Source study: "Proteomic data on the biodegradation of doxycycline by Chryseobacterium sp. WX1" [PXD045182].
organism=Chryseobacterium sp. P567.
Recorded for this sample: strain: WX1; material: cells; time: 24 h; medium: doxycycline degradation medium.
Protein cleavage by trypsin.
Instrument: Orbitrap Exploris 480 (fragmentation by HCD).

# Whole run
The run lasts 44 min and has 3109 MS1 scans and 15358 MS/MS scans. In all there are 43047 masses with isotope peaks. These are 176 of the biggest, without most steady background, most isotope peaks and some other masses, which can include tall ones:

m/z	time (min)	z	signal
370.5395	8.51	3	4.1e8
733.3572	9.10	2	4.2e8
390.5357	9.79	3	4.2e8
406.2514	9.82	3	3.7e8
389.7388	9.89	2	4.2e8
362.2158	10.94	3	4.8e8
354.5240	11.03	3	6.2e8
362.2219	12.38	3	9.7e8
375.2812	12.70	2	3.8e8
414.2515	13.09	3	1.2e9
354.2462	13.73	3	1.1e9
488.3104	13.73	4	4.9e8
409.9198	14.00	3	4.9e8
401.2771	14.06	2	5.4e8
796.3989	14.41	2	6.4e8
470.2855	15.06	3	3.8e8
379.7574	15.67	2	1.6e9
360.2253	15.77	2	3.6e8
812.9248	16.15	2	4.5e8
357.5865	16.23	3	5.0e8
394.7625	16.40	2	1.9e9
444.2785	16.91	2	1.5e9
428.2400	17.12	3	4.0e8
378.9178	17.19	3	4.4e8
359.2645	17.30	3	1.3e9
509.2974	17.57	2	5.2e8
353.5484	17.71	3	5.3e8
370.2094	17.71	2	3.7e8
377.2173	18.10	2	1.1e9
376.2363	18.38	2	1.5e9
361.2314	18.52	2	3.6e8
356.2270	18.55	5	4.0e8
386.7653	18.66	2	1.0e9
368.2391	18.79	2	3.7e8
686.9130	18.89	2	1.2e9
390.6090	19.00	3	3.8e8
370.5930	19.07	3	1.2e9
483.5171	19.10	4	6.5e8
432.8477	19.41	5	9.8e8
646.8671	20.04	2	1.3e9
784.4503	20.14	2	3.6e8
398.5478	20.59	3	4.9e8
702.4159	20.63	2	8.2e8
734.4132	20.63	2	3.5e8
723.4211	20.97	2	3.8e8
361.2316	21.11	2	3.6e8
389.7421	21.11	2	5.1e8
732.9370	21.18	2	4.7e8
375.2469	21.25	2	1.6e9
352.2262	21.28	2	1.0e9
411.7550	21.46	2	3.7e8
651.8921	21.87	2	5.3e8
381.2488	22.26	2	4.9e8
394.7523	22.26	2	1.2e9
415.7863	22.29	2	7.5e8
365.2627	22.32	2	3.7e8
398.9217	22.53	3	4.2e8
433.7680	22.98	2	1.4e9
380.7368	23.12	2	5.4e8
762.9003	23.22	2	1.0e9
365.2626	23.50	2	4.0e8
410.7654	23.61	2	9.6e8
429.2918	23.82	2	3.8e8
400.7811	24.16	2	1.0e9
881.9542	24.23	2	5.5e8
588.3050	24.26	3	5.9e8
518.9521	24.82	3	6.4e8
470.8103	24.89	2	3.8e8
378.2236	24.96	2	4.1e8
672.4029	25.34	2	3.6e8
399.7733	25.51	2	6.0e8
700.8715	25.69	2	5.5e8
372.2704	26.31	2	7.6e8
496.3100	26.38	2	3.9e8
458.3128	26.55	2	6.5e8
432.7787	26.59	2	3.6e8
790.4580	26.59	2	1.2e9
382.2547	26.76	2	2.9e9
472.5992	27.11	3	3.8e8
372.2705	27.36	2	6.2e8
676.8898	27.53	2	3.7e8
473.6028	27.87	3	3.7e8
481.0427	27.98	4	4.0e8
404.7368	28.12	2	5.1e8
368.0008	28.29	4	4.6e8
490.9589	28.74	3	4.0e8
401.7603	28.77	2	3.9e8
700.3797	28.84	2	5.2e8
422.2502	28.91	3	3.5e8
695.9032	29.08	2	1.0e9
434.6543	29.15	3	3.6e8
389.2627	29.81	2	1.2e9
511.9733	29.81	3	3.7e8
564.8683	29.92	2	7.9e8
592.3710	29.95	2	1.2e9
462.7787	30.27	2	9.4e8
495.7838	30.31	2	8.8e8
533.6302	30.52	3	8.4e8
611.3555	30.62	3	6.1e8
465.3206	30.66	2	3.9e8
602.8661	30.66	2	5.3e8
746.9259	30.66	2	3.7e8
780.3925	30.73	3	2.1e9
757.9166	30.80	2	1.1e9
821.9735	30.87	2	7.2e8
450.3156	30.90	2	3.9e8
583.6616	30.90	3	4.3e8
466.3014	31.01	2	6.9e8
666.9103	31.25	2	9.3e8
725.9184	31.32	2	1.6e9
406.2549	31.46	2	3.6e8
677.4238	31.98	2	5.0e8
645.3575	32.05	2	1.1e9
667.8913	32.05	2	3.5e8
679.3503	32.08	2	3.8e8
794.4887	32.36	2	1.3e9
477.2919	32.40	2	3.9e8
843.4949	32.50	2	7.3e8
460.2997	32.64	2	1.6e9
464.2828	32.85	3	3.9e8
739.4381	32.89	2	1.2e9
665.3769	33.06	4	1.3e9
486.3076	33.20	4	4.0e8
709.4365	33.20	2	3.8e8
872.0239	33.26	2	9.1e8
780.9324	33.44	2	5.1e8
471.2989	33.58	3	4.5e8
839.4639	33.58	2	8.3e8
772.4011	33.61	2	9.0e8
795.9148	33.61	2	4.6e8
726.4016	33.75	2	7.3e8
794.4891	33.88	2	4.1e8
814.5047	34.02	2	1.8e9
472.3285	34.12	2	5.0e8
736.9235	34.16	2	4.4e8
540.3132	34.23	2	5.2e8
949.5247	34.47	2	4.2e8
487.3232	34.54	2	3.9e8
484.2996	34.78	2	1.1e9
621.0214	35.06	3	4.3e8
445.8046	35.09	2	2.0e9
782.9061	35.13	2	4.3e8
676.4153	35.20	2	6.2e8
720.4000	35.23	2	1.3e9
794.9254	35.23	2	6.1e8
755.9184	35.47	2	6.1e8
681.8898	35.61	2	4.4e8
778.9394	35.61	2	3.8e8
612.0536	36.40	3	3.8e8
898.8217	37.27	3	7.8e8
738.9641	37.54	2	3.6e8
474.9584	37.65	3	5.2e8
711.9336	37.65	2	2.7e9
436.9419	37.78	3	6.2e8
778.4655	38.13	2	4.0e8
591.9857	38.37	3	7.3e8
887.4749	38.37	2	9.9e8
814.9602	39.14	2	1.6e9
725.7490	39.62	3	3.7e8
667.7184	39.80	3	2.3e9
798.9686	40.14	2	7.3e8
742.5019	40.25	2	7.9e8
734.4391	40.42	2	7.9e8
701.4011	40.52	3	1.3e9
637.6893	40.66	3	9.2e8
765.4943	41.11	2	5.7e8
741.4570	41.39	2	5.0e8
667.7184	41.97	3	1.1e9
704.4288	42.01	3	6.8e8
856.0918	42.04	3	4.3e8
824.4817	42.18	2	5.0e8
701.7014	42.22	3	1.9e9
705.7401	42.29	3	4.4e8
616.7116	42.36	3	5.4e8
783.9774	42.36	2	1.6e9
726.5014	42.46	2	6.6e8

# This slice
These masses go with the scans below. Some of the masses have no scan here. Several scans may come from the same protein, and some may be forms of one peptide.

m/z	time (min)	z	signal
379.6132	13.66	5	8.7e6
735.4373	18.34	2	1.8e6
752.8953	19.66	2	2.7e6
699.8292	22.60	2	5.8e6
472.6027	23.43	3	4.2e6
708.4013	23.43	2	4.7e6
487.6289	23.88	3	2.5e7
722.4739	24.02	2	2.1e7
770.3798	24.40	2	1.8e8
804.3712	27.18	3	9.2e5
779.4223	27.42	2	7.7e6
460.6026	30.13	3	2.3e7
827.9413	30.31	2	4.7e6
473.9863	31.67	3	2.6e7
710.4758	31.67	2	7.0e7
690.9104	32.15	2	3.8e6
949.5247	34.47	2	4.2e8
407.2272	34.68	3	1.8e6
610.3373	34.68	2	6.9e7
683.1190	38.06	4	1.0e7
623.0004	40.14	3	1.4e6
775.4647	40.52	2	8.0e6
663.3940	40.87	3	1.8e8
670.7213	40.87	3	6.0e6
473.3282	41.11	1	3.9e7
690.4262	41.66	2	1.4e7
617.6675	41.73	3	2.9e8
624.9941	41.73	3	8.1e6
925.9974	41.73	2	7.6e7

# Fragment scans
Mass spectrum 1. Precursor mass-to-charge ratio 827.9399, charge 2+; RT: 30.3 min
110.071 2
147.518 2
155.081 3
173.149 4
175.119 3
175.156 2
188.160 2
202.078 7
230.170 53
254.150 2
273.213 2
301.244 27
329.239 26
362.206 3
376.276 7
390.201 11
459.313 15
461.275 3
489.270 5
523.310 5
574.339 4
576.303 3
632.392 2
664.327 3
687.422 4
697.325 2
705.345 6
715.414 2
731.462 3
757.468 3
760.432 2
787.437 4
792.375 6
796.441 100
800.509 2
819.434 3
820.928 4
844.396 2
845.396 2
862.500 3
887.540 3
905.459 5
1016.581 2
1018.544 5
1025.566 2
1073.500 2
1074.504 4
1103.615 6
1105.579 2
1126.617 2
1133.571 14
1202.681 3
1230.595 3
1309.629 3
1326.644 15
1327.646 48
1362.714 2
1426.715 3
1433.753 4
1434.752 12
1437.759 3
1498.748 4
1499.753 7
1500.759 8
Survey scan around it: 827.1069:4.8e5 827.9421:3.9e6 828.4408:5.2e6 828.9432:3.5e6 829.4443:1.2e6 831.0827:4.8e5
Ions assigned:
175.119  y1 +R
697.325  y7
844.396  y8 +F
1073.500  y10 +TQ
1326.644  y13 +PGV
329.239  b1 +(tmt)-V
301.244  a1
819.434  precursor-17^2+
230.170  tag ion
ID: (tmt)-VPGVTQFGSYGGTR 0.70
Protein: TonB-dependent siderophore receptor (EU348_12360, A0A411DNI3, Chryseobacterium indologenes), if the peptide is right

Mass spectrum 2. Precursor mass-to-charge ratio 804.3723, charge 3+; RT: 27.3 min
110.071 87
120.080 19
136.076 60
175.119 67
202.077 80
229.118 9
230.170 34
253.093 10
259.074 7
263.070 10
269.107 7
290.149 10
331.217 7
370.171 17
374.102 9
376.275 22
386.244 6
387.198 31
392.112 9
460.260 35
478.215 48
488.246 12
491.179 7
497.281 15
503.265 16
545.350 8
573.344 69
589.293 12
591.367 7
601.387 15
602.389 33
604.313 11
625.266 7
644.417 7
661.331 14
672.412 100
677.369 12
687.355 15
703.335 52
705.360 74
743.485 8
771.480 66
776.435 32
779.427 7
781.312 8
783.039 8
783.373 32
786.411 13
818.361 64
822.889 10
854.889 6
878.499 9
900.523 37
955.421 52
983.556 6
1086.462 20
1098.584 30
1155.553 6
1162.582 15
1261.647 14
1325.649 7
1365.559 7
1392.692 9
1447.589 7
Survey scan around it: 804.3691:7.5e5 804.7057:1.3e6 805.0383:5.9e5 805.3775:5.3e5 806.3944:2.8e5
Ions assigned:
175.119  y1 +R
290.149  y2 +D
387.198  y3 +P
488.246  y4 +T
589.293  y5 +T
703.335  y6 +N
818.361  y7 +N(deam)
955.421  y8 +H
478.215  y8^2+
1086.462  y9 +M
625.266  y10^2+ +Y
331.217  b1 +(tmt)-T
460.260  b2 +E
573.344  b3 +I
672.412  b4 +V
771.480  b5 +V
900.523  b6 +E
1162.582  b8 +M(ox)D
1325.649  b9 +Y
854.889  b12^2+ +MHN(deam)
370.171  y3-17
1447.589  y12-64
983.556  b7-64
1098.584  b8-64
1261.647  b9-64
1392.692  b10-64
545.350  a3
644.417  a4
743.485  a5
783.039  precursor-64^3+
229.118  int VE
253.093  int HN(deam)
263.070  int M(ox)D
269.107  int MH
374.102  int EM(ox)D-18
392.112  int EM(ox)D
491.179  int VEM(ox)D
110.071  imm H
136.076  imm Y
230.170  tag ion
ID: (tmt)-TEIVVEM(ox)DYMHN(deam)NTTPDR 0.99
Protein: TonB-dependent siderophore receptor (EU348_12360, A0A411DNI3, Chryseobacterium indologenes)

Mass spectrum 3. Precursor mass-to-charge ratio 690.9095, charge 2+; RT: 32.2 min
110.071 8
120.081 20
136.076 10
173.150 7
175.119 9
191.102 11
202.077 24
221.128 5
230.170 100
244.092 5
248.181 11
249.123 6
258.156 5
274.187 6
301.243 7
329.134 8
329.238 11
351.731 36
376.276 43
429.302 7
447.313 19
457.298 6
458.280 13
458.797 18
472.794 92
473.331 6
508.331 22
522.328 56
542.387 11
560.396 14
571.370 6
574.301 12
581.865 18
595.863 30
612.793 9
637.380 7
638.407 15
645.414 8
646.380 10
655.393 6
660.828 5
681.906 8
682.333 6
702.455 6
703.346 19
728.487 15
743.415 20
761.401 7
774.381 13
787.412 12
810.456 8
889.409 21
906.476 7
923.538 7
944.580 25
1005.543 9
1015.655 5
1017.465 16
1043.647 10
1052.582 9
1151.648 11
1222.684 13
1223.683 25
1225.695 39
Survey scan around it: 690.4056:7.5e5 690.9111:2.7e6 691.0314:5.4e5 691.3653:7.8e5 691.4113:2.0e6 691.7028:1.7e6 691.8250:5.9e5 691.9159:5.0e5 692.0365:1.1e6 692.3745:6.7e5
Ions assigned:
376.276  y1 +K(tmt)
638.407  y3 +YV
810.456  y5 +GD
923.538  y6 +L
1052.582  y7 +E
329.238  b1 +(tmt)-V
458.280  b2 +E
571.370  b3 +L
743.415  b5 +GD
906.476  b6 +Y
1005.543  b7 +V
301.243  a1
681.906  precursor-18^2+
136.076  imm Y
230.170  tag ion
ID: (tmt)-VELGDYVK(tmt) 0.99
Protein: Efflux RND transporter periplasmic adaptor subunit (EG352_12340, A0AAD0YX19, Chryseobacterium indologenes)

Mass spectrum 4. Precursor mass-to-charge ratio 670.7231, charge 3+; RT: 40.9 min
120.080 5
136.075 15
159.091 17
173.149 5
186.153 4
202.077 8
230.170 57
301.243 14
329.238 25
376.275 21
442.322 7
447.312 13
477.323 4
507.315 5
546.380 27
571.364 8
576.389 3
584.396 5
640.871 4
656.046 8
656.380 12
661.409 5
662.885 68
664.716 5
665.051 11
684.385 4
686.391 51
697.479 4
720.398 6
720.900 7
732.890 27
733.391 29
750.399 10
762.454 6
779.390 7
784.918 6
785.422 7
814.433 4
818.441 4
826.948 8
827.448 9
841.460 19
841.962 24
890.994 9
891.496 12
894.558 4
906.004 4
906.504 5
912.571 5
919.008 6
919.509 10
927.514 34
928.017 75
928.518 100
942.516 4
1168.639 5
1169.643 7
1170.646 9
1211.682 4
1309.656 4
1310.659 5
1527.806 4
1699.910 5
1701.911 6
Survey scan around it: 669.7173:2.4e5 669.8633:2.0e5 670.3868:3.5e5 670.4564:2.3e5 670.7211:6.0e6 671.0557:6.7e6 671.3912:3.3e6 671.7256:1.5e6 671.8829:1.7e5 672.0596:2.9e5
Ions assigned: no assignments
ID: none found

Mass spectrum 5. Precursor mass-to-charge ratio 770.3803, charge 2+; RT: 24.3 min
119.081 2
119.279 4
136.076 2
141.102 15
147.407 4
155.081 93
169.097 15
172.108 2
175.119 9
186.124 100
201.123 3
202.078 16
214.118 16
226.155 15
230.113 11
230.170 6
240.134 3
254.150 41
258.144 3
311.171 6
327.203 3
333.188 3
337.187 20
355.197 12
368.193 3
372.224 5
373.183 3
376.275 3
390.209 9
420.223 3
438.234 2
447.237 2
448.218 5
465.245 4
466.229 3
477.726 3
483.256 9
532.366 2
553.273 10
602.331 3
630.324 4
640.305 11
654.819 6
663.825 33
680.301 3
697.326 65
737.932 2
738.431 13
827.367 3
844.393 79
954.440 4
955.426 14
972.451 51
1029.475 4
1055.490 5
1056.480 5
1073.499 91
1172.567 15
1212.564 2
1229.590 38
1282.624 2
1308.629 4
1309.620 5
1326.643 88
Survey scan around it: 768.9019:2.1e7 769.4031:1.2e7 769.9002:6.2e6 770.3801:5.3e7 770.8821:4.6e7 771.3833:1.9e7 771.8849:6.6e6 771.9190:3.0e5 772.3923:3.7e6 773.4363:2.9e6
Ions assigned:
175.119  y1 +R
333.188  y3 +GT
390.209  y4 +G
553.273  y5 +Y
640.305  y6 +S
697.326  y7 +G
844.393  y8 +F
972.451  y9 +Q
1073.499  y10 +T
1172.567  y11 +V
1229.590  y12 +G
1326.643  y13 +P
663.825  y13^2+
214.118  b2 +NV
311.171  b3 +P
368.193  b4 +G
373.183  y4-17
680.301  y7-17
827.367  y8-17
954.440  y9-18
955.426  y9-17
477.726  y9-18^2+
1055.490  y10-18
1056.480  y10-17
1212.564  y12-17
1308.629  y13-18
1309.620  y13-17
654.819  y13-18^2+
186.124  a2
155.081  int PG
201.123  int VT
230.113  int TQ
240.134  int GVT-18
254.150  int VPG
258.144  int GVT
355.197  int PGVT
483.256  int PGVTQ
630.324  int PGVTQF
136.076  imm Y
ID: NVPGVTQFGSYGGTR 0.99
Protein: TonB-dependent siderophore receptor (EU348_12360, A0A411DNI3, Chryseobacterium indologenes)

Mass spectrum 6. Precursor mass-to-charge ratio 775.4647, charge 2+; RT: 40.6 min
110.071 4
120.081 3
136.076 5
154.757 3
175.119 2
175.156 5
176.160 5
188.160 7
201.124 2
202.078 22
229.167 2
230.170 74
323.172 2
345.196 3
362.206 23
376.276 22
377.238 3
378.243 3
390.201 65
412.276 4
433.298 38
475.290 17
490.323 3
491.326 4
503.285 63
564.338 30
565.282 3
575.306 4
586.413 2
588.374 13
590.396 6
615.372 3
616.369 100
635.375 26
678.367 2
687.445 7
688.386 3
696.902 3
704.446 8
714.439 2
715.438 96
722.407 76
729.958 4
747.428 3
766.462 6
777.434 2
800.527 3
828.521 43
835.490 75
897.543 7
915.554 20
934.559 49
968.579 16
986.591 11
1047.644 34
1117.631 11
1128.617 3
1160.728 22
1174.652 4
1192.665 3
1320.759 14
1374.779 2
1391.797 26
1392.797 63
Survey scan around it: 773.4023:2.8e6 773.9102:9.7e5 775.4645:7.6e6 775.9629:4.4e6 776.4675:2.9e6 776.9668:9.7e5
Ions assigned:
376.276  y1 +K(tmt)
433.298  y2 +G
564.338  y3 +M
635.375  y4 +A
722.407  y5 +S
835.490  y6 +I
934.559  y7 +V
1047.644  y8 +L
1160.728  y9 +L
390.201  b1 +(tmt)-C(cam)
503.285  b2 +L
616.369  b3 +L
715.438  b4 +V
828.521  b5 +I
915.554  b6 +S
986.591  b7 +A
1117.631  b8 +M
1174.652  b9 +G
897.543  b6-18
968.579  b7-18
362.206  a1
475.290  a2
588.374  a3
687.445  a4
800.527  a5
766.462  precursor-18^2+
201.124  int IS
230.170  tag ion
ID: (tmt)-C(cam)LLVISAMGK(tmt) 0.99
Protein: Aspartokinase (EG352_09355, A0A1Z3W3C3, Chryseobacterium indologenes)

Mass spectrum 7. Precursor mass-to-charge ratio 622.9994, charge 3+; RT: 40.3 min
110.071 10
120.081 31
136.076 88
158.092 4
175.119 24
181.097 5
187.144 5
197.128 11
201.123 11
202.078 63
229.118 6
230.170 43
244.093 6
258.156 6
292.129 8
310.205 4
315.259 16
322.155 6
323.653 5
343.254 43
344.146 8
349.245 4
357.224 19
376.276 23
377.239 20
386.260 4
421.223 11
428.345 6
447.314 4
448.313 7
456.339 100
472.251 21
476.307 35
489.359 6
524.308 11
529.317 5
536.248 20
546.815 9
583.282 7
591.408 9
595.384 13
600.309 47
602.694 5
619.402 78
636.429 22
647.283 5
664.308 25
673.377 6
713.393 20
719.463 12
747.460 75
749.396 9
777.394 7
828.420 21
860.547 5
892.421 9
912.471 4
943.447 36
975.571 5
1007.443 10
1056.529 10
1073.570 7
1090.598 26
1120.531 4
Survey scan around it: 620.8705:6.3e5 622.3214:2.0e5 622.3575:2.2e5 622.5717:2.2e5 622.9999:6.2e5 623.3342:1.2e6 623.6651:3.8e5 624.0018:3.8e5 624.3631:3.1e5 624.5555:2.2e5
Ions assigned:
175.119  y1 +R
322.155  y2 +M(ox)
421.223  y3 +V
536.248  y4 +D
664.308  y5 +Q
777.394  y6 +I
892.421  y7 +D
1007.443  y8 +D
1120.531  y9 +I
343.254  b1 +(tmt)-I
456.339  b2 +I
619.402  b3 +Y
747.460  b4 +Q
860.547  b5 +I
975.571  b6 +D
1090.598  b7 +D
158.092  y1-17
258.156  y2-64
357.224  y3-64
472.251  y4-64
600.309  y5-64
647.283  y5-17
323.653  y5-18^2+
713.393  y6-64
828.420  y7-64
943.447  y8-64
1056.529  y9-64
1073.570  b7-17
315.259  a1
428.345  a2
591.408  a3
719.463  a4
201.123  int ID-28
229.118  int ID
244.093  int QD
292.129  int YQ
344.146  int IDD
136.076  imm Y
230.170  tag ion
ID: (tmt)-IIYQIDDIQDVM(ox)R 0.99
Protein: AsnC family transcriptional regulator (EG352_19950, A0A1Z3W8L0, Chryseobacterium indologenes)

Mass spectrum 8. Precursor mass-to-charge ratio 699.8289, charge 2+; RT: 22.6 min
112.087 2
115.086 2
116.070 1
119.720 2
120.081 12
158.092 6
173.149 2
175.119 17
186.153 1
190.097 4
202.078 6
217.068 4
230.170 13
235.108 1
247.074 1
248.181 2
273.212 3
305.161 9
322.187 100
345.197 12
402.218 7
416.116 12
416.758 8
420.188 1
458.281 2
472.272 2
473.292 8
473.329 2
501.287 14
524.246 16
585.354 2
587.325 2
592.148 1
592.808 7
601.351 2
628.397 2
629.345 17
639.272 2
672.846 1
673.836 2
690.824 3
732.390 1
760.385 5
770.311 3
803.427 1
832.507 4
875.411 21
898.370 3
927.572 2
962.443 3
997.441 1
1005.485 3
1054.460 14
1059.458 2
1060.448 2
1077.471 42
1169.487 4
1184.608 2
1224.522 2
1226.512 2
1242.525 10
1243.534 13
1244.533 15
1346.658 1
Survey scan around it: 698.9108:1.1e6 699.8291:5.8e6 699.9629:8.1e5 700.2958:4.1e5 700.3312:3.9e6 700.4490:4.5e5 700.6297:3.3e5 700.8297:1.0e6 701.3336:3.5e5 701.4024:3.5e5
Ions assigned:
175.119  y1 +R
322.187  y2 +F
524.246  y4 +SD
639.272  y5 +D
770.311  y6 +M
898.370  y7 +Q
997.441  y8 +V
1054.460  y9 +G
345.197  b1 +(tmt)-N(deam)
402.218  b2 +G
501.287  b3 +V
629.345  b4 +Q
760.385  b5 +M
875.411  b6 +D
962.443  b7 +S
1077.471  b8 +D
158.092  y1-17
305.161  y2-17
420.188  y3-17
1059.458  b8-18
1060.448  b8-17
473.292  a3
601.351  a4
732.390  a5
690.824  precursor-18^2+
247.074  int MD
112.087  imm R-17
120.081  imm F
230.170  tag ion
ID: (tmt)-N(deam)GVQMDSDFR 0.99
Protein: TonB-dependent siderophore receptor (EU348_12360, A0A411DNI3, Chryseobacterium indologenes)

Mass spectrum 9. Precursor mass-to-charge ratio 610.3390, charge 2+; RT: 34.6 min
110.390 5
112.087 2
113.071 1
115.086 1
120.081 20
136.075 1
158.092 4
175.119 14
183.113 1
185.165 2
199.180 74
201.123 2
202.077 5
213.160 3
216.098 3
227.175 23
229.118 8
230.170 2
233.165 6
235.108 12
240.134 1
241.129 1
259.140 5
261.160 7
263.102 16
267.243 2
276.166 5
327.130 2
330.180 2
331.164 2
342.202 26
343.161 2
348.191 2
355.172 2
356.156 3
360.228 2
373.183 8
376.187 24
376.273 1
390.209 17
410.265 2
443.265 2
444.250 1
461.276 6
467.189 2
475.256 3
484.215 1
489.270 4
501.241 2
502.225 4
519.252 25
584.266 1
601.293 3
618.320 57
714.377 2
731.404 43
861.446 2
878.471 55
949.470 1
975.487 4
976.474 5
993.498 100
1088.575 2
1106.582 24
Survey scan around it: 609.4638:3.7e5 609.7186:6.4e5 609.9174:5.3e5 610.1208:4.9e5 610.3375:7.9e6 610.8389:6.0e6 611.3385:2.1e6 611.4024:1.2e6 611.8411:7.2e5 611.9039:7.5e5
Ions assigned:
175.119  y1 +R
276.166  y2 +T
390.209  y3 +N
519.252  y4 +E
618.320  y5 +V
731.404  y6 +L
878.471  y7 +F
993.498  y8 +D
1106.582  y9 +L
227.175  b2 +IL
342.202  b3 +D
489.270  b4 +F
158.092  y1-17
259.140  y2-17
373.183  y3-17
501.241  y4-18
502.225  y4-17
601.293  y5-17
714.377  y6-17
861.446  y7-17
975.487  y8-18
976.474  y8-17
1088.575  y9-18
199.180  a2
461.276  a4
185.165  int LV-28
201.123  int LD-28
213.160  int LV
216.098  int NT
229.118  int LD
233.165  int FL-28
235.108  int DF-28
261.160  int FL
263.102  int DF
343.161  int VEN
360.228  int FLV
376.187  int LDF
475.256  int DFLV
112.087  imm R-17
120.081  imm F
ID: ILDFLVENTR 0.99
Protein: AsnC family transcriptional regulator (EG352_19950, A0A1Z3W8L0, Chryseobacterium indologenes)

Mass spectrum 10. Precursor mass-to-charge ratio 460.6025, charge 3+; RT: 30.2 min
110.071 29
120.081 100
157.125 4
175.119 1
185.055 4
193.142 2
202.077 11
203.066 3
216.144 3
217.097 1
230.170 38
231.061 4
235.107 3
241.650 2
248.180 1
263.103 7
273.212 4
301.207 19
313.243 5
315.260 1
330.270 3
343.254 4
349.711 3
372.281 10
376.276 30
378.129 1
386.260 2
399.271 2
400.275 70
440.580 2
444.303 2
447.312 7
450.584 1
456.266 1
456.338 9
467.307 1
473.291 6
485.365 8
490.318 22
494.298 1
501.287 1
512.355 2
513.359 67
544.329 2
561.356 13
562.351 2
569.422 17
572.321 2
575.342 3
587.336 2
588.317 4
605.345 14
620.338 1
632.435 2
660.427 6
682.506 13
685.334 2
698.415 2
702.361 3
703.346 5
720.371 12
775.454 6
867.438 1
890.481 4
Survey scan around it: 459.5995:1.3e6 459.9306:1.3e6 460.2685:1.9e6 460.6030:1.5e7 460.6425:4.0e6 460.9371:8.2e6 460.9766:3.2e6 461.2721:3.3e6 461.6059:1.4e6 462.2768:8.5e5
Ions assigned:
376.276  y1 +K(tmt)
490.318  y2 +N
605.345  y3 +D
720.371  y4 +D
867.438  y5 +F
301.207  b1 +(tmt)-A
400.275  b2 +V
513.359  b3 +I
660.427  b4 +F
775.454  b5 +D
890.481  b6 +D
473.291  y2-17
587.336  y3-18
588.317  y3-17
702.361  y4-18
703.346  y4-17
273.212  a1
372.281  a2
485.365  a3
632.435  a4
203.066  int DD-28
231.061  int DD
235.107  int FD-28
263.103  int FD
378.129  int FDD
120.081  imm F
230.170  tag ion
ID: (tmt)-AVIFDDNK(tmt) 0.99
Protein: Efflux RND transporter periplasmic adaptor subunit (EG352_12340, A0AAD0YX19, Chryseobacterium indologenes)

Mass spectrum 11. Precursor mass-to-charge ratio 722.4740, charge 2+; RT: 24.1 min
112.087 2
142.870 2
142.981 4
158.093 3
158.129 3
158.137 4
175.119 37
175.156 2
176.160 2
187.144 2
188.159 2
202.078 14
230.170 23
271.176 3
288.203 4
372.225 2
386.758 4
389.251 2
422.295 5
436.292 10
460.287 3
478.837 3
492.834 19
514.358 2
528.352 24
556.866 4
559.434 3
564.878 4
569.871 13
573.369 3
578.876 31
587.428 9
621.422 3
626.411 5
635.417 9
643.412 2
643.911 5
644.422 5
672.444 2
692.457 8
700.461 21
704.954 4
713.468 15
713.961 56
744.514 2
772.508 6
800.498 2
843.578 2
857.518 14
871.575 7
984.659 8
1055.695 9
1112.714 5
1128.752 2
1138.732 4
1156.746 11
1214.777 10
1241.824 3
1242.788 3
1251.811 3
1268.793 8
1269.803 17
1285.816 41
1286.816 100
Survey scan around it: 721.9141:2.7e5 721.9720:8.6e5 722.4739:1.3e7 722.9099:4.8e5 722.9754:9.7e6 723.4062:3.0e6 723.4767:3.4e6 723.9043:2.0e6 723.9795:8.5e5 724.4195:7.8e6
Ions assigned:
175.119  y1 +R
288.203  y2 +I
389.251  y3 +T
460.287  y4 +A
573.369  y5 +L
672.444  y6 +V
800.498  y7 +Q
857.518  y8 +G
587.428  b1 +(tmt)-K(tmt)
772.508  b3 +GQ
871.575  b4 +V
436.292  b4^2+
984.659  b5 +L
492.834  b5^2+
1055.695  b6 +A
528.352  b6^2+
1156.746  b7 +T
578.876  b7^2+
635.417  b8^2+ +I
158.093  y1-17
271.176  y2-17
372.225  y3-17
1138.732  b7-18
569.871  b7-18^2+
1251.811  b8-18
626.411  b8-18^2+
559.434  a1
744.514  a3
843.578  a4
1128.752  a7
713.468  precursor-18^2+
713.961  precursor-17^2+
112.087  imm R-17
230.170  tag ion
ID: (tmt)-K(tmt)GQVLATIR 0.99
Protein: Efflux RND transporter periplasmic adaptor subunit (EG352_12340, A0AAD0YX19, Chryseobacterium indologenes)

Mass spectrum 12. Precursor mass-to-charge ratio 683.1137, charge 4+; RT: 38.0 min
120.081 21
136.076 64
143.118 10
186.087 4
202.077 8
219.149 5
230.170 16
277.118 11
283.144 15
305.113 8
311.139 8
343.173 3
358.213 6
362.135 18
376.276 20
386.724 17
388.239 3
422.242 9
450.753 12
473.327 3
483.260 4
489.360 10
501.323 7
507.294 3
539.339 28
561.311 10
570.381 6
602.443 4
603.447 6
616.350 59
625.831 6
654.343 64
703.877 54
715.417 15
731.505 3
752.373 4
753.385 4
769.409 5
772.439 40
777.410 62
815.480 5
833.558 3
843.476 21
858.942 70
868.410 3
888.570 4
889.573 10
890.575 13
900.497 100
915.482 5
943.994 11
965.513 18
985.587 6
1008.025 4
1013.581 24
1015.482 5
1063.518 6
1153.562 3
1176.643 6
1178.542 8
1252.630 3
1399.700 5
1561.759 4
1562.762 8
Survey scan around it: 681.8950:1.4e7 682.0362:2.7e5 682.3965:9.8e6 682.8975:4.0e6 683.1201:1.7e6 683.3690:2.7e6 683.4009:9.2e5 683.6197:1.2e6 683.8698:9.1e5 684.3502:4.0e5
Ions assigned:
376.276  y1 +K(tmt)
539.339  y2 +Y
965.513  y6
483.260  y6^2+
561.311  y7^2+ +R
625.831  y8^2+ +E
654.343  y9^2+ +G
703.877  y10^2+ +V
777.410  y11^2+ +F
858.942  y12^2+ +Y
915.482  y13^2+ +I
943.994  y14^2+ +G
1008.025  y16^2+ +GA
388.239  b2 +(tmt)-TG
501.323  b3 +L
616.350  b4 +D
715.417  b5 +V
772.439  b6 +G
843.476  b7 +A
900.497  b8 +G
1013.581  b9 +I
1176.643  b10 +Y
752.373  y4-17
473.327  a3
815.480  a7
985.587  a9
186.087  int GAG
283.144  int YF-28
311.139  int YF
343.173  int GER
120.081  imm F
136.076  imm Y
230.170  tag ion
ID: (tmt)-TGLDVGAGIYFVGERPVDDYK(tmt) 0.90
Protein: TonB-dependent siderophore receptor (EU348_12360, A0A411DNI3, Chryseobacterium indologenes)

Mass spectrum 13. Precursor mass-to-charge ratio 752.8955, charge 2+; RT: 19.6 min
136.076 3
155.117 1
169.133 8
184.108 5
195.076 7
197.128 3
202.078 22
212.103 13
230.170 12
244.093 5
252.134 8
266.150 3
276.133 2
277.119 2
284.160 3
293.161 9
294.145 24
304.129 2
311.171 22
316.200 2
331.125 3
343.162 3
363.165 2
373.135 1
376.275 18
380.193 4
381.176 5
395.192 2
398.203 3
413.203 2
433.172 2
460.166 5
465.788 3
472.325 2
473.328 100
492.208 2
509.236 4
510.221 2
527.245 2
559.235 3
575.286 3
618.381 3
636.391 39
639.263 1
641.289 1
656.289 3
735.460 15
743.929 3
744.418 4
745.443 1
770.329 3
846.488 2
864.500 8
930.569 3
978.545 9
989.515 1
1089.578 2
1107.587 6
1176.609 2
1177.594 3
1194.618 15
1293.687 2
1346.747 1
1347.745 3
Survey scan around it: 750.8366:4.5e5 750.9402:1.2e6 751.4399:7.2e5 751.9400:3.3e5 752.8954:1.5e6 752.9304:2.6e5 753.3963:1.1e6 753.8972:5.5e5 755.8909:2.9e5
Ions assigned: no assignments
ID: not identified

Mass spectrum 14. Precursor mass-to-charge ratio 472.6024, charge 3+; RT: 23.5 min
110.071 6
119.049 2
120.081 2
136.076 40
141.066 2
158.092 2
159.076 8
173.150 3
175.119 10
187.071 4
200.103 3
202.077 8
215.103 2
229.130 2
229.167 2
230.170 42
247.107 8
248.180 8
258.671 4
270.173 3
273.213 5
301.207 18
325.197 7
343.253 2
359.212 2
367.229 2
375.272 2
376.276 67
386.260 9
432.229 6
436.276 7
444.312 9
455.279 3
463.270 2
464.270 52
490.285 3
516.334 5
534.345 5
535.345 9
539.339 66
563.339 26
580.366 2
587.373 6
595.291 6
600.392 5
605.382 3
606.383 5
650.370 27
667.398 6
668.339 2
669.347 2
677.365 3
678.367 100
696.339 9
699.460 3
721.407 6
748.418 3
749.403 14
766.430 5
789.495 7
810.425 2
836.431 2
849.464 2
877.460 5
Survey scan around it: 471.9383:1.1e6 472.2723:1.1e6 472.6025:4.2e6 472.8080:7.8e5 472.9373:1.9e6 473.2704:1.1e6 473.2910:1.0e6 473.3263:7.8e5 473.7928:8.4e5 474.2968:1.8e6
Ions assigned:
376.276  y1 +K(tmt)
539.339  y2 +Y
270.173  y2^2+
667.398  y3 +Q
301.207  b1 +(tmt)-A
464.270  b2 +Y
563.339  b3 +V
678.367  b4 +D
749.403  b5 +A
877.460  b6 +Q
650.370  y3-17
721.407  y4-17
836.431  y5-17
273.213  a1
436.276  a2
535.345  a3
849.464  a6
159.076  int DA-28
187.071  int DA
200.103  int AQ
215.103  int VD
136.076  imm Y
230.170  tag ion
ID: (tmt)-AYVDAQYK(tmt) 0.99
Protein: TonB-dependent siderophore receptor (EU348_12360, A0A411DNI3, Chryseobacterium indologenes)

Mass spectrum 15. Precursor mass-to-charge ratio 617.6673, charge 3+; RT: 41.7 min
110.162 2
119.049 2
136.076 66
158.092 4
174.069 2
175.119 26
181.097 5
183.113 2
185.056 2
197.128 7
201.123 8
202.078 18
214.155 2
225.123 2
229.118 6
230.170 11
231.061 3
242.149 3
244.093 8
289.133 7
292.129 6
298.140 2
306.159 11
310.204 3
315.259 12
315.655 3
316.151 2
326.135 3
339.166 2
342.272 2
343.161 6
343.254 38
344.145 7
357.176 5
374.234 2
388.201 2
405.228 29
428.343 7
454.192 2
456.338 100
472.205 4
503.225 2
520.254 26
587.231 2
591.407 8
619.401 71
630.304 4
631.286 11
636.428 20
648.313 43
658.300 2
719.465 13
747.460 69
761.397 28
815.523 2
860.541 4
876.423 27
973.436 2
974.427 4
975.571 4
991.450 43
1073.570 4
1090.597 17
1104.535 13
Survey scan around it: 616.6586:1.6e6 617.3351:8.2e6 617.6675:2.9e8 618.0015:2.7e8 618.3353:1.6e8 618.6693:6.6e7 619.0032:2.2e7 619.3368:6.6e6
Relative to scan 7, this peptide measures about 16.00 Da lighter. Recurring here: that scan's b1, b2, b3, b4, b5, b6, b7 and y1. Moved by the same mass: that scan's y2 to 306.159, y3 to 405.228, y4 to 520.254, y5 to 648.313, y6 to 761.397.
Ions assigned:
175.119  y1 +R
306.159  y2 +M
405.228  y3 +V
520.254  y4 +D
648.313  y5 +Q
761.397  y6 +I
876.423  y7 +D
991.450  y8 +D
1104.535  y9 +I
343.254  b1 +(tmt)-I
456.338  b2 +I
619.401  b3 +Y
747.460  b4 +Q
860.541  b5 +I
975.571  b6 +D
1090.597  b7 +D
158.092  y1-17
289.133  y2-17
388.201  y3-17
503.225  y4-17
630.304  y5-18
631.286  y5-17
315.655  y5-18^2+
973.436  y8-18
974.427  y8-17
1073.570  b7-17
315.259  a1
428.343  a2
591.407  a3
719.465  a4
201.123  int ID-28
214.155  int QI-28
229.118  int ID
231.061  int DD
242.149  int QI
244.093  int QD
292.129  int YQ
343.161  int QDV
344.145  int IDD
357.176  int QID
472.205  int QIDD
136.076  imm Y
230.170  tag ion
ID: (tmt)-IIYQIDDIQDVMR 0.99
Protein: AsnC family transcriptional regulator (EG352_19950, A0A1Z3W8L0, Chryseobacterium indologenes)

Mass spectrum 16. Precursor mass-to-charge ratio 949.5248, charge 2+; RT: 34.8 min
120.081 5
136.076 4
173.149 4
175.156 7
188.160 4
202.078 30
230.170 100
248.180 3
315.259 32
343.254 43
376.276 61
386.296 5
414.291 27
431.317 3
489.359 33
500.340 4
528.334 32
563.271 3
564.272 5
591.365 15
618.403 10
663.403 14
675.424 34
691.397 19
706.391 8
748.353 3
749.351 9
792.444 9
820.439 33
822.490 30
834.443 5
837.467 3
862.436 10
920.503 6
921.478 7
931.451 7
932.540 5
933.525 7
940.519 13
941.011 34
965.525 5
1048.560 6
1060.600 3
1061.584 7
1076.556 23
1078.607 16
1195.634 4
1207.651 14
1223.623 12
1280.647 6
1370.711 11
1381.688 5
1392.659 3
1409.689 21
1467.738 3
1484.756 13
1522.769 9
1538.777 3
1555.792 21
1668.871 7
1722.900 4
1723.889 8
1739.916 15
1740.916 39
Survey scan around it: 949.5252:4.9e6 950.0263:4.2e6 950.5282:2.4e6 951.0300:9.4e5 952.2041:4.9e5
Ions assigned:
376.276  y1 +K(tmt)
489.359  y2 +I
618.403  y3 +E
675.424  y4 +G
822.490  y5 +F
1078.607  y7 +QQ
1207.651  y8 +E
1370.711  y9 +Y
1484.756  y10 +N
1555.792  y11 +A
343.254  b1 +(tmt)-I
414.291  b2 +A
528.334  b3 +N
691.397  b4 +Y
820.439  b5 +E
1076.556  b7 +QQ
1223.623  b8 +F
1280.647  b9 +G
1409.689  b10 +E
1522.769  b11 +I
932.540  y6-18
933.525  y6-17
1060.600  y7-18
1061.584  y7-17
1467.738  y10-17
1538.777  y11-17
1392.659  b10-17
315.259  a1
386.296  a2
500.340  a3
663.403  a4
792.444  a5
1048.560  a7
1195.634  a8
1381.688  a10
940.519  precursor-18^2+
941.011  precursor-17^2+
120.081  imm F
136.076  imm Y
230.170  tag ion
ID: (tmt)-IANYEQQFGEIK(tmt) 0.99
Protein: DUF3467 domain-containing protein (EG352_12245, A0A1Z3W4W6, Chryseobacterium indologenes)

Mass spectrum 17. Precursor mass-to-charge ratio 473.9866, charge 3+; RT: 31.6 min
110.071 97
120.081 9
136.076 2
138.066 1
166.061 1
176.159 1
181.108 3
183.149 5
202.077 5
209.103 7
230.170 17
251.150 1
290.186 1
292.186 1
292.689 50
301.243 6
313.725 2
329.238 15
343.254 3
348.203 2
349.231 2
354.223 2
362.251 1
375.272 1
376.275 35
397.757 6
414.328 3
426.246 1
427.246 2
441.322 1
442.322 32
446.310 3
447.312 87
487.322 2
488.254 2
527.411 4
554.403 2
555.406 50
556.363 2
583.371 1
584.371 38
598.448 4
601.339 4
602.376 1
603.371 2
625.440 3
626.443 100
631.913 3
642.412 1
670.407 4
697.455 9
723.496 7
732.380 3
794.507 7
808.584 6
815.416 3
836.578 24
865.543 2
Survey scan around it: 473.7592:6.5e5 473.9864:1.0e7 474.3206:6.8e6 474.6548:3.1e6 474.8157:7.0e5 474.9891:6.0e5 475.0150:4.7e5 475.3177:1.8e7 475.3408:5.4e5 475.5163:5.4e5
Ions assigned:
376.275  y1 +K(tmt)
447.312  y2 +A
584.371  y3 +H
292.689  y3^2+
697.455  y4 +L
349.231  y4^2+
794.507  y5 +P
397.757  y5^2+
865.543  y6 +A
329.238  b1 +(tmt)-V
442.322  b2 +I
555.406  b3 +L
626.443  b4 +A
723.496  b5 +P
836.578  b6 +L
487.322  b7^2+ +H
301.243  a1
414.328  a2
527.411  a3
598.448  a4
808.584  a6
181.108  int HA-28
209.103  int HA
251.150  int LH
348.203  int PLH
110.071  imm H
230.170  tag ion
ID: (tmt)-VILAPLHAK(tmt) 0.99
Protein: DUF3467 domain-containing protein (EG352_12245, A0A1Z3W4W6, Chryseobacterium indologenes)

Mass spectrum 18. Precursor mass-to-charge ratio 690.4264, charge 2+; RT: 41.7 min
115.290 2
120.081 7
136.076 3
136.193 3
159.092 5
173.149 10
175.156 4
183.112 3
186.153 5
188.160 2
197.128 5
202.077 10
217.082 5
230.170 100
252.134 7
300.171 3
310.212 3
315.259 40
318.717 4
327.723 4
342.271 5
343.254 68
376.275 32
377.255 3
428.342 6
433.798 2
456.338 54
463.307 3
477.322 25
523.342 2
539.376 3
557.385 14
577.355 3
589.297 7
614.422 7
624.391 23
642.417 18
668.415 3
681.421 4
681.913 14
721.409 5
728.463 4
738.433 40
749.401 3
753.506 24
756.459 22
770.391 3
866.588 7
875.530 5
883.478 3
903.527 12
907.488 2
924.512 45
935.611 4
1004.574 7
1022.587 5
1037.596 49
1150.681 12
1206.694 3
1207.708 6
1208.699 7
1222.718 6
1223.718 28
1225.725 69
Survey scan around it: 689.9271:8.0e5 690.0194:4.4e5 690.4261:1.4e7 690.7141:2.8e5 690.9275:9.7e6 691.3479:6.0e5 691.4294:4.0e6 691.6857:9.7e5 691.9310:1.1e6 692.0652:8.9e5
Ions assigned:
376.275  y1 +K(tmt)
477.322  y2 +T
624.391  y3 +F
738.433  y4 +N
924.512  y5 +W
1037.596  y6 +L
343.254  b1 +(tmt)-I
456.338  b2 +L
642.417  b3 +W
756.459  b4 +N
903.527  b5 +F
1004.574  b6 +T
721.409  y4-17
907.488  y5-17
315.259  a1
428.342  a2
614.422  a3
728.463  a4
875.530  a5
681.421  precursor-18^2+
681.913  precursor-17^2+
300.171  int LW
120.081  imm F
159.092  imm W
230.170  tag ion
ID: (tmt)-ILWNFTK(tmt) 0.99
Protein: Glutathione peroxidase (EG352_04020, A0A2P1DVY3, Chryseobacterium indologenes)

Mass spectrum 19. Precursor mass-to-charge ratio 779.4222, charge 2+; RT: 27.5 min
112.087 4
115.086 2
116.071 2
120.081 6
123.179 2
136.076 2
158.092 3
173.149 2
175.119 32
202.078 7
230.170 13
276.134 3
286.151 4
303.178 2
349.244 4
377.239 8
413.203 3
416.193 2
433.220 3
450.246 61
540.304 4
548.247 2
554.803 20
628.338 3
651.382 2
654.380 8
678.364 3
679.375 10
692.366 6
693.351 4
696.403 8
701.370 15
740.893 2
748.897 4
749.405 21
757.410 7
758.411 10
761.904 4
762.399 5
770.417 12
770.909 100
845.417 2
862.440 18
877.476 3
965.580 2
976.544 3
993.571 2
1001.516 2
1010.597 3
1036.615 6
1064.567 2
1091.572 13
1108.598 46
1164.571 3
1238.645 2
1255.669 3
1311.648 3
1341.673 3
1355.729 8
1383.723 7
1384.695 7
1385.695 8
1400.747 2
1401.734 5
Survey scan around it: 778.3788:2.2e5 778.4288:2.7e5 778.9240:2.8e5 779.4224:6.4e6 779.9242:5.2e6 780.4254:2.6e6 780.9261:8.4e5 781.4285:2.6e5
Ions assigned:
175.119  y1 +R
303.178  y2 +Q
450.246  y3 +F
862.440  y7
377.239  b1 +(tmt)-F
540.304  b2 +Y
696.403  b3 +R
993.571  b6 +PTV
1108.598  b7 +D
554.803  b7^2+
1255.669  b8 +F
628.338  b8^2+
1383.723  b9 +Q
692.366  b9^2+
158.092  y1-17
286.151  y2-17
433.220  y3-17
548.247  y4-17
845.417  y7-17
1001.516  y8-17
1164.571  y9-17
679.375  b3-17
877.476  b5-17
976.544  b6-17
1091.572  b7-17
1238.645  b8-17
349.244  a1
965.580  a6
1355.729  a9
770.417  precursor-18^2+
770.909  precursor-17^2+
276.134  int FQ
413.203  int PTVD
112.087  imm R-17
120.081  imm F
136.076  imm Y
230.170  tag ion
ID: (tmt)-FYRPTVDFQR 0.99
Protein: TonB-dependent siderophore receptor (EU348_12360, A0A411DNI3, Chryseobacterium indologenes)

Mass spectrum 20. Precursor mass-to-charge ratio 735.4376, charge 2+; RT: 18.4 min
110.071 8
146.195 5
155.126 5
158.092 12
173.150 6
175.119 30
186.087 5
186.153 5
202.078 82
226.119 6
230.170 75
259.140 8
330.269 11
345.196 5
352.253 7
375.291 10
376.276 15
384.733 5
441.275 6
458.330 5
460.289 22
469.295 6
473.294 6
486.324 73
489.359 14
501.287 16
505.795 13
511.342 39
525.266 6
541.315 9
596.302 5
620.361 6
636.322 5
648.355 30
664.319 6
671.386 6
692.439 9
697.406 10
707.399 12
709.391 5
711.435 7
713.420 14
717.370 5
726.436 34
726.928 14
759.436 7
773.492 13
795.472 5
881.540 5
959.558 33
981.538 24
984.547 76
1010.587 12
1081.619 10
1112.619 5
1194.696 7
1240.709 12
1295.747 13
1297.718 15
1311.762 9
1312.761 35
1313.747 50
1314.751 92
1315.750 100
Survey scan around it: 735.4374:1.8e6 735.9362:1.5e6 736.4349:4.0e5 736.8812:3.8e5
Ions assigned:
175.119  y1 +R
460.289  y4 +AIT
759.436  y7 +GLE
984.547  y9 +PQ
486.324  b2 +K(tmt)Q
711.435  b4 +PQ
384.733  b5^2+ +G
881.540  b6 +L
441.275  b6^2+
1010.587  b7 +E
505.795  b7^2+
1081.619  b8 +A
541.315  b8^2+
1194.696  b9 +I
1295.747  b10 +T
158.092  y1-17
259.140  y2-17
469.295  b2-17
330.269  a1
458.330  a2
726.436  precursor-18^2+
726.928  precursor-17^2+
525.266  int PQGLE
596.302  int PQGLEA
230.170  tag ion
ID: K(tmt)QPQGLEAITR 0.80; or (tmt)-KQPQGLEAITR 0.10
The peaks do not settle the modification site.
Protein: TonB-dependent siderophore receptor (EU348_12360, A0A411DNI3, Chryseobacterium indologenes)

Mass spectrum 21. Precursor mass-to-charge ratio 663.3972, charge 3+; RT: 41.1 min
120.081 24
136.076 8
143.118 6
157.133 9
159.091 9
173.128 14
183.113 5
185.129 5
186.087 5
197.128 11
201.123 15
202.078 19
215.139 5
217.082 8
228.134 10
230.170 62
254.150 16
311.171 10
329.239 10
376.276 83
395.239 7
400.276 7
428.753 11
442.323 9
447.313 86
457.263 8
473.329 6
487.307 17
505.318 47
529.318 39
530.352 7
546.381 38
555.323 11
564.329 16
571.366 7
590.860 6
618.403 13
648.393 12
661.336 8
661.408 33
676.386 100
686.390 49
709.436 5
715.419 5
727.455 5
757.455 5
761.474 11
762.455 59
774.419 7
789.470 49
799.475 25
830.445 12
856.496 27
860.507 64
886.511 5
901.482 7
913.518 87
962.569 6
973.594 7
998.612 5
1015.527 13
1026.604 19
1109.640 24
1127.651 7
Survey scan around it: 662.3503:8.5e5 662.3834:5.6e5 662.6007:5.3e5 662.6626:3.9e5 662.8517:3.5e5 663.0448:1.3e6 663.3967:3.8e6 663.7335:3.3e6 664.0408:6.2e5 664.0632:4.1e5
Ions assigned:
376.276  y1 +K(tmt)
447.313  y2 +A
546.381  y3 +V
661.408  y4 +D
762.455  y5 +T
962.569  y7 +TV
329.239  b1 +(tmt)-V
442.323  b2 +I
571.366  b3 +E
686.390  b4 +D
799.475  b5 +L
856.496  b6 +G
913.518  b7 +G
1026.604  b8 +L
1127.651  b9 +T
1109.640  b9-18
998.612  a8
173.128  int TV-28
183.113  int TV-18
197.128  int LT-18
201.123  int TV
215.139  int LT
217.082  int TD
228.134  int LGG
230.170  tag ion
ID: (tmt)-VIEDLGGLTVTDVAK(tmt) 0.99
Protein: TonB-dependent siderophore receptor (EU348_12360, A0A411DNI3, Chryseobacterium indologenes)

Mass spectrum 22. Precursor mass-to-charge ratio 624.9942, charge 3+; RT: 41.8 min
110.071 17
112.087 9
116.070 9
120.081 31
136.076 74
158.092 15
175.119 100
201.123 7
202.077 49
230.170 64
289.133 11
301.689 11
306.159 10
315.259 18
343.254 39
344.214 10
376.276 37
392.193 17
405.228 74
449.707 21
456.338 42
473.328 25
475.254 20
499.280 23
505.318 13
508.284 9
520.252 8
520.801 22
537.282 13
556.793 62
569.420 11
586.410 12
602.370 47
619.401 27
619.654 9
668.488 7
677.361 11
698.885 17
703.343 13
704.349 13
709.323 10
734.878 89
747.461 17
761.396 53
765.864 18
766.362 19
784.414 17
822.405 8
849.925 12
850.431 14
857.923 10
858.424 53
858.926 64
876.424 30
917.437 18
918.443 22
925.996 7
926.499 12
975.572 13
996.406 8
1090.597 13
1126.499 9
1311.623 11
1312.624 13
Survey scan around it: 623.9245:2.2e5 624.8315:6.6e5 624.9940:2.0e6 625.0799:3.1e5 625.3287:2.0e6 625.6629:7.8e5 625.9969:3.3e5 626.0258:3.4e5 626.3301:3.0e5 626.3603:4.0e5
Ions assigned: no assignments
ID: no peptide assigned

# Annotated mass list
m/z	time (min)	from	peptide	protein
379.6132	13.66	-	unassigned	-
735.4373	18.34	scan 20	K(tmt)QPQGLEAITR (site uncertain)	TonB-dependent siderophore receptor (A0A411DNI3)
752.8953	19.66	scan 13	unassigned	-
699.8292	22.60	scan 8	(tmt)-N(deam)GVQMDSDFR	TonB-dependent siderophore receptor (A0A411DNI3)
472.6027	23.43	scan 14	(tmt)-AYVDAQYK(tmt)	TonB-dependent siderophore receptor (A0A411DNI3)
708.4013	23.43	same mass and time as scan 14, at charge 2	(tmt)-AYVDAQYK(tmt)	TonB-dependent siderophore receptor (A0A411DNI3)
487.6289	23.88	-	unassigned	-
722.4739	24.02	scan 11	(tmt)-K(tmt)GQVLATIR	Efflux RND transporter periplasmic adaptor subunit (A0AAD0YX19)
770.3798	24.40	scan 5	NVPGVTQFGSYGGTR	TonB-dependent siderophore receptor (A0A411DNI3)
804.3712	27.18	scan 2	(tmt)-TEIVVEM(ox)DYMHN(deam)NTTPDR	TonB-dependent siderophore receptor (A0A411DNI3)
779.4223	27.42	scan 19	(tmt)-FYRPTVDFQR	TonB-dependent siderophore receptor (A0A411DNI3)
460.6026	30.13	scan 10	(tmt)-AVIFDDNK(tmt)	Efflux RND transporter periplasmic adaptor subunit (A0AAD0YX19)
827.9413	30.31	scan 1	(tmt)-VPGVTQFGSYGGTR (uncertain)	TonB-dependent siderophore receptor (A0A411DNI3), if the peptide is right
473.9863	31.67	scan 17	(tmt)-VILAPLHAK(tmt)	DUF3467 domain-containing protein (A0A1Z3W4W6)
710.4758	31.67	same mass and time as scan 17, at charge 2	(tmt)-VILAPLHAK(tmt)	DUF3467 domain-containing protein (A0A1Z3W4W6)
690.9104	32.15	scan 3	(tmt)-VELGDYVK(tmt)	Efflux RND transporter periplasmic adaptor subunit (A0AAD0YX19)
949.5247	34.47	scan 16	(tmt)-IANYEQQFGEIK(tmt)	DUF3467 domain-containing protein (A0A1Z3W4W6)
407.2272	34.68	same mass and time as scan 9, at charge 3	ILDFLVENTR	AsnC family transcriptional regulator (A0A1Z3W8L0)
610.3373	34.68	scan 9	ILDFLVENTR	AsnC family transcriptional regulator (A0A1Z3W8L0)
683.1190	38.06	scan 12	(tmt)-TGLDVGAGIYFVGERPVDDYK(tmt)	TonB-dependent siderophore receptor (A0A411DNI3)
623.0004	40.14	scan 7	(tmt)-IIYQIDDIQDVM(ox)R	AsnC family transcriptional regulator (A0A1Z3W8L0)
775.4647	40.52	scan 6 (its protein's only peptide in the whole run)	(tmt)-C(cam)LLVISAMGK(tmt)	Aspartokinase (A0A1Z3W3C3) (rests on one peptide)
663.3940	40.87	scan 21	(tmt)-VIEDLGGLTVTDVAK(tmt)	TonB-dependent siderophore receptor (A0A411DNI3)
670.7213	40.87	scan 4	unassigned	-
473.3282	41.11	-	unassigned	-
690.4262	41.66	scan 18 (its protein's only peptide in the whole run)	(tmt)-ILWNFTK(tmt)	Glutathione peroxidase (A0A2P1DVY3) (rests on one peptide)
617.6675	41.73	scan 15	(tmt)-IIYQIDDIQDVMR	AsnC family transcriptional regulator (A0A1Z3W8L0)
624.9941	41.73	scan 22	unassigned	-
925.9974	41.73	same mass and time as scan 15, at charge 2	(tmt)-IIYQIDDIQDVMR	AsnC family transcriptional regulator (A0A1Z3W8L0)

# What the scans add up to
- Scans 2, 5, 8, 12, 14, 19, 20 and 21: 8 peptides of TonB-dependent siderophore receptor (EU348_12360, A0A411DNI3, Chryseobacterium indologenes). These scans cover residues 43-53, 72-101, 117-126, 188-197, 242-259, 582-589 and 622-642 of its 723 residues. Scan 1 may belong here too.
- Scans 3, 10 and 11: 3 peptides of Efflux RND transporter periplasmic adaptor subunit (EG352_12340, A0AAD0YX19, Chryseobacterium indologenes). These scans cover residues 85-101 and 301-308 of its 361 residues.
- Scans 7, 9 and 15: 2 peptides of AsnC family transcriptional regulator (EG352_19950, A0A1Z3W8L0, Chryseobacterium indologenes). These scans cover residues 12-21 and 121-133 of its 156 residues.
- Scans 16 and 17: 2 peptides of DUF3467 domain-containing protein (EG352_12245, A0A1Z3W4W6, Chryseobacterium indologenes). These scans cover residues 58-66 and 76-87 of its 101 residues.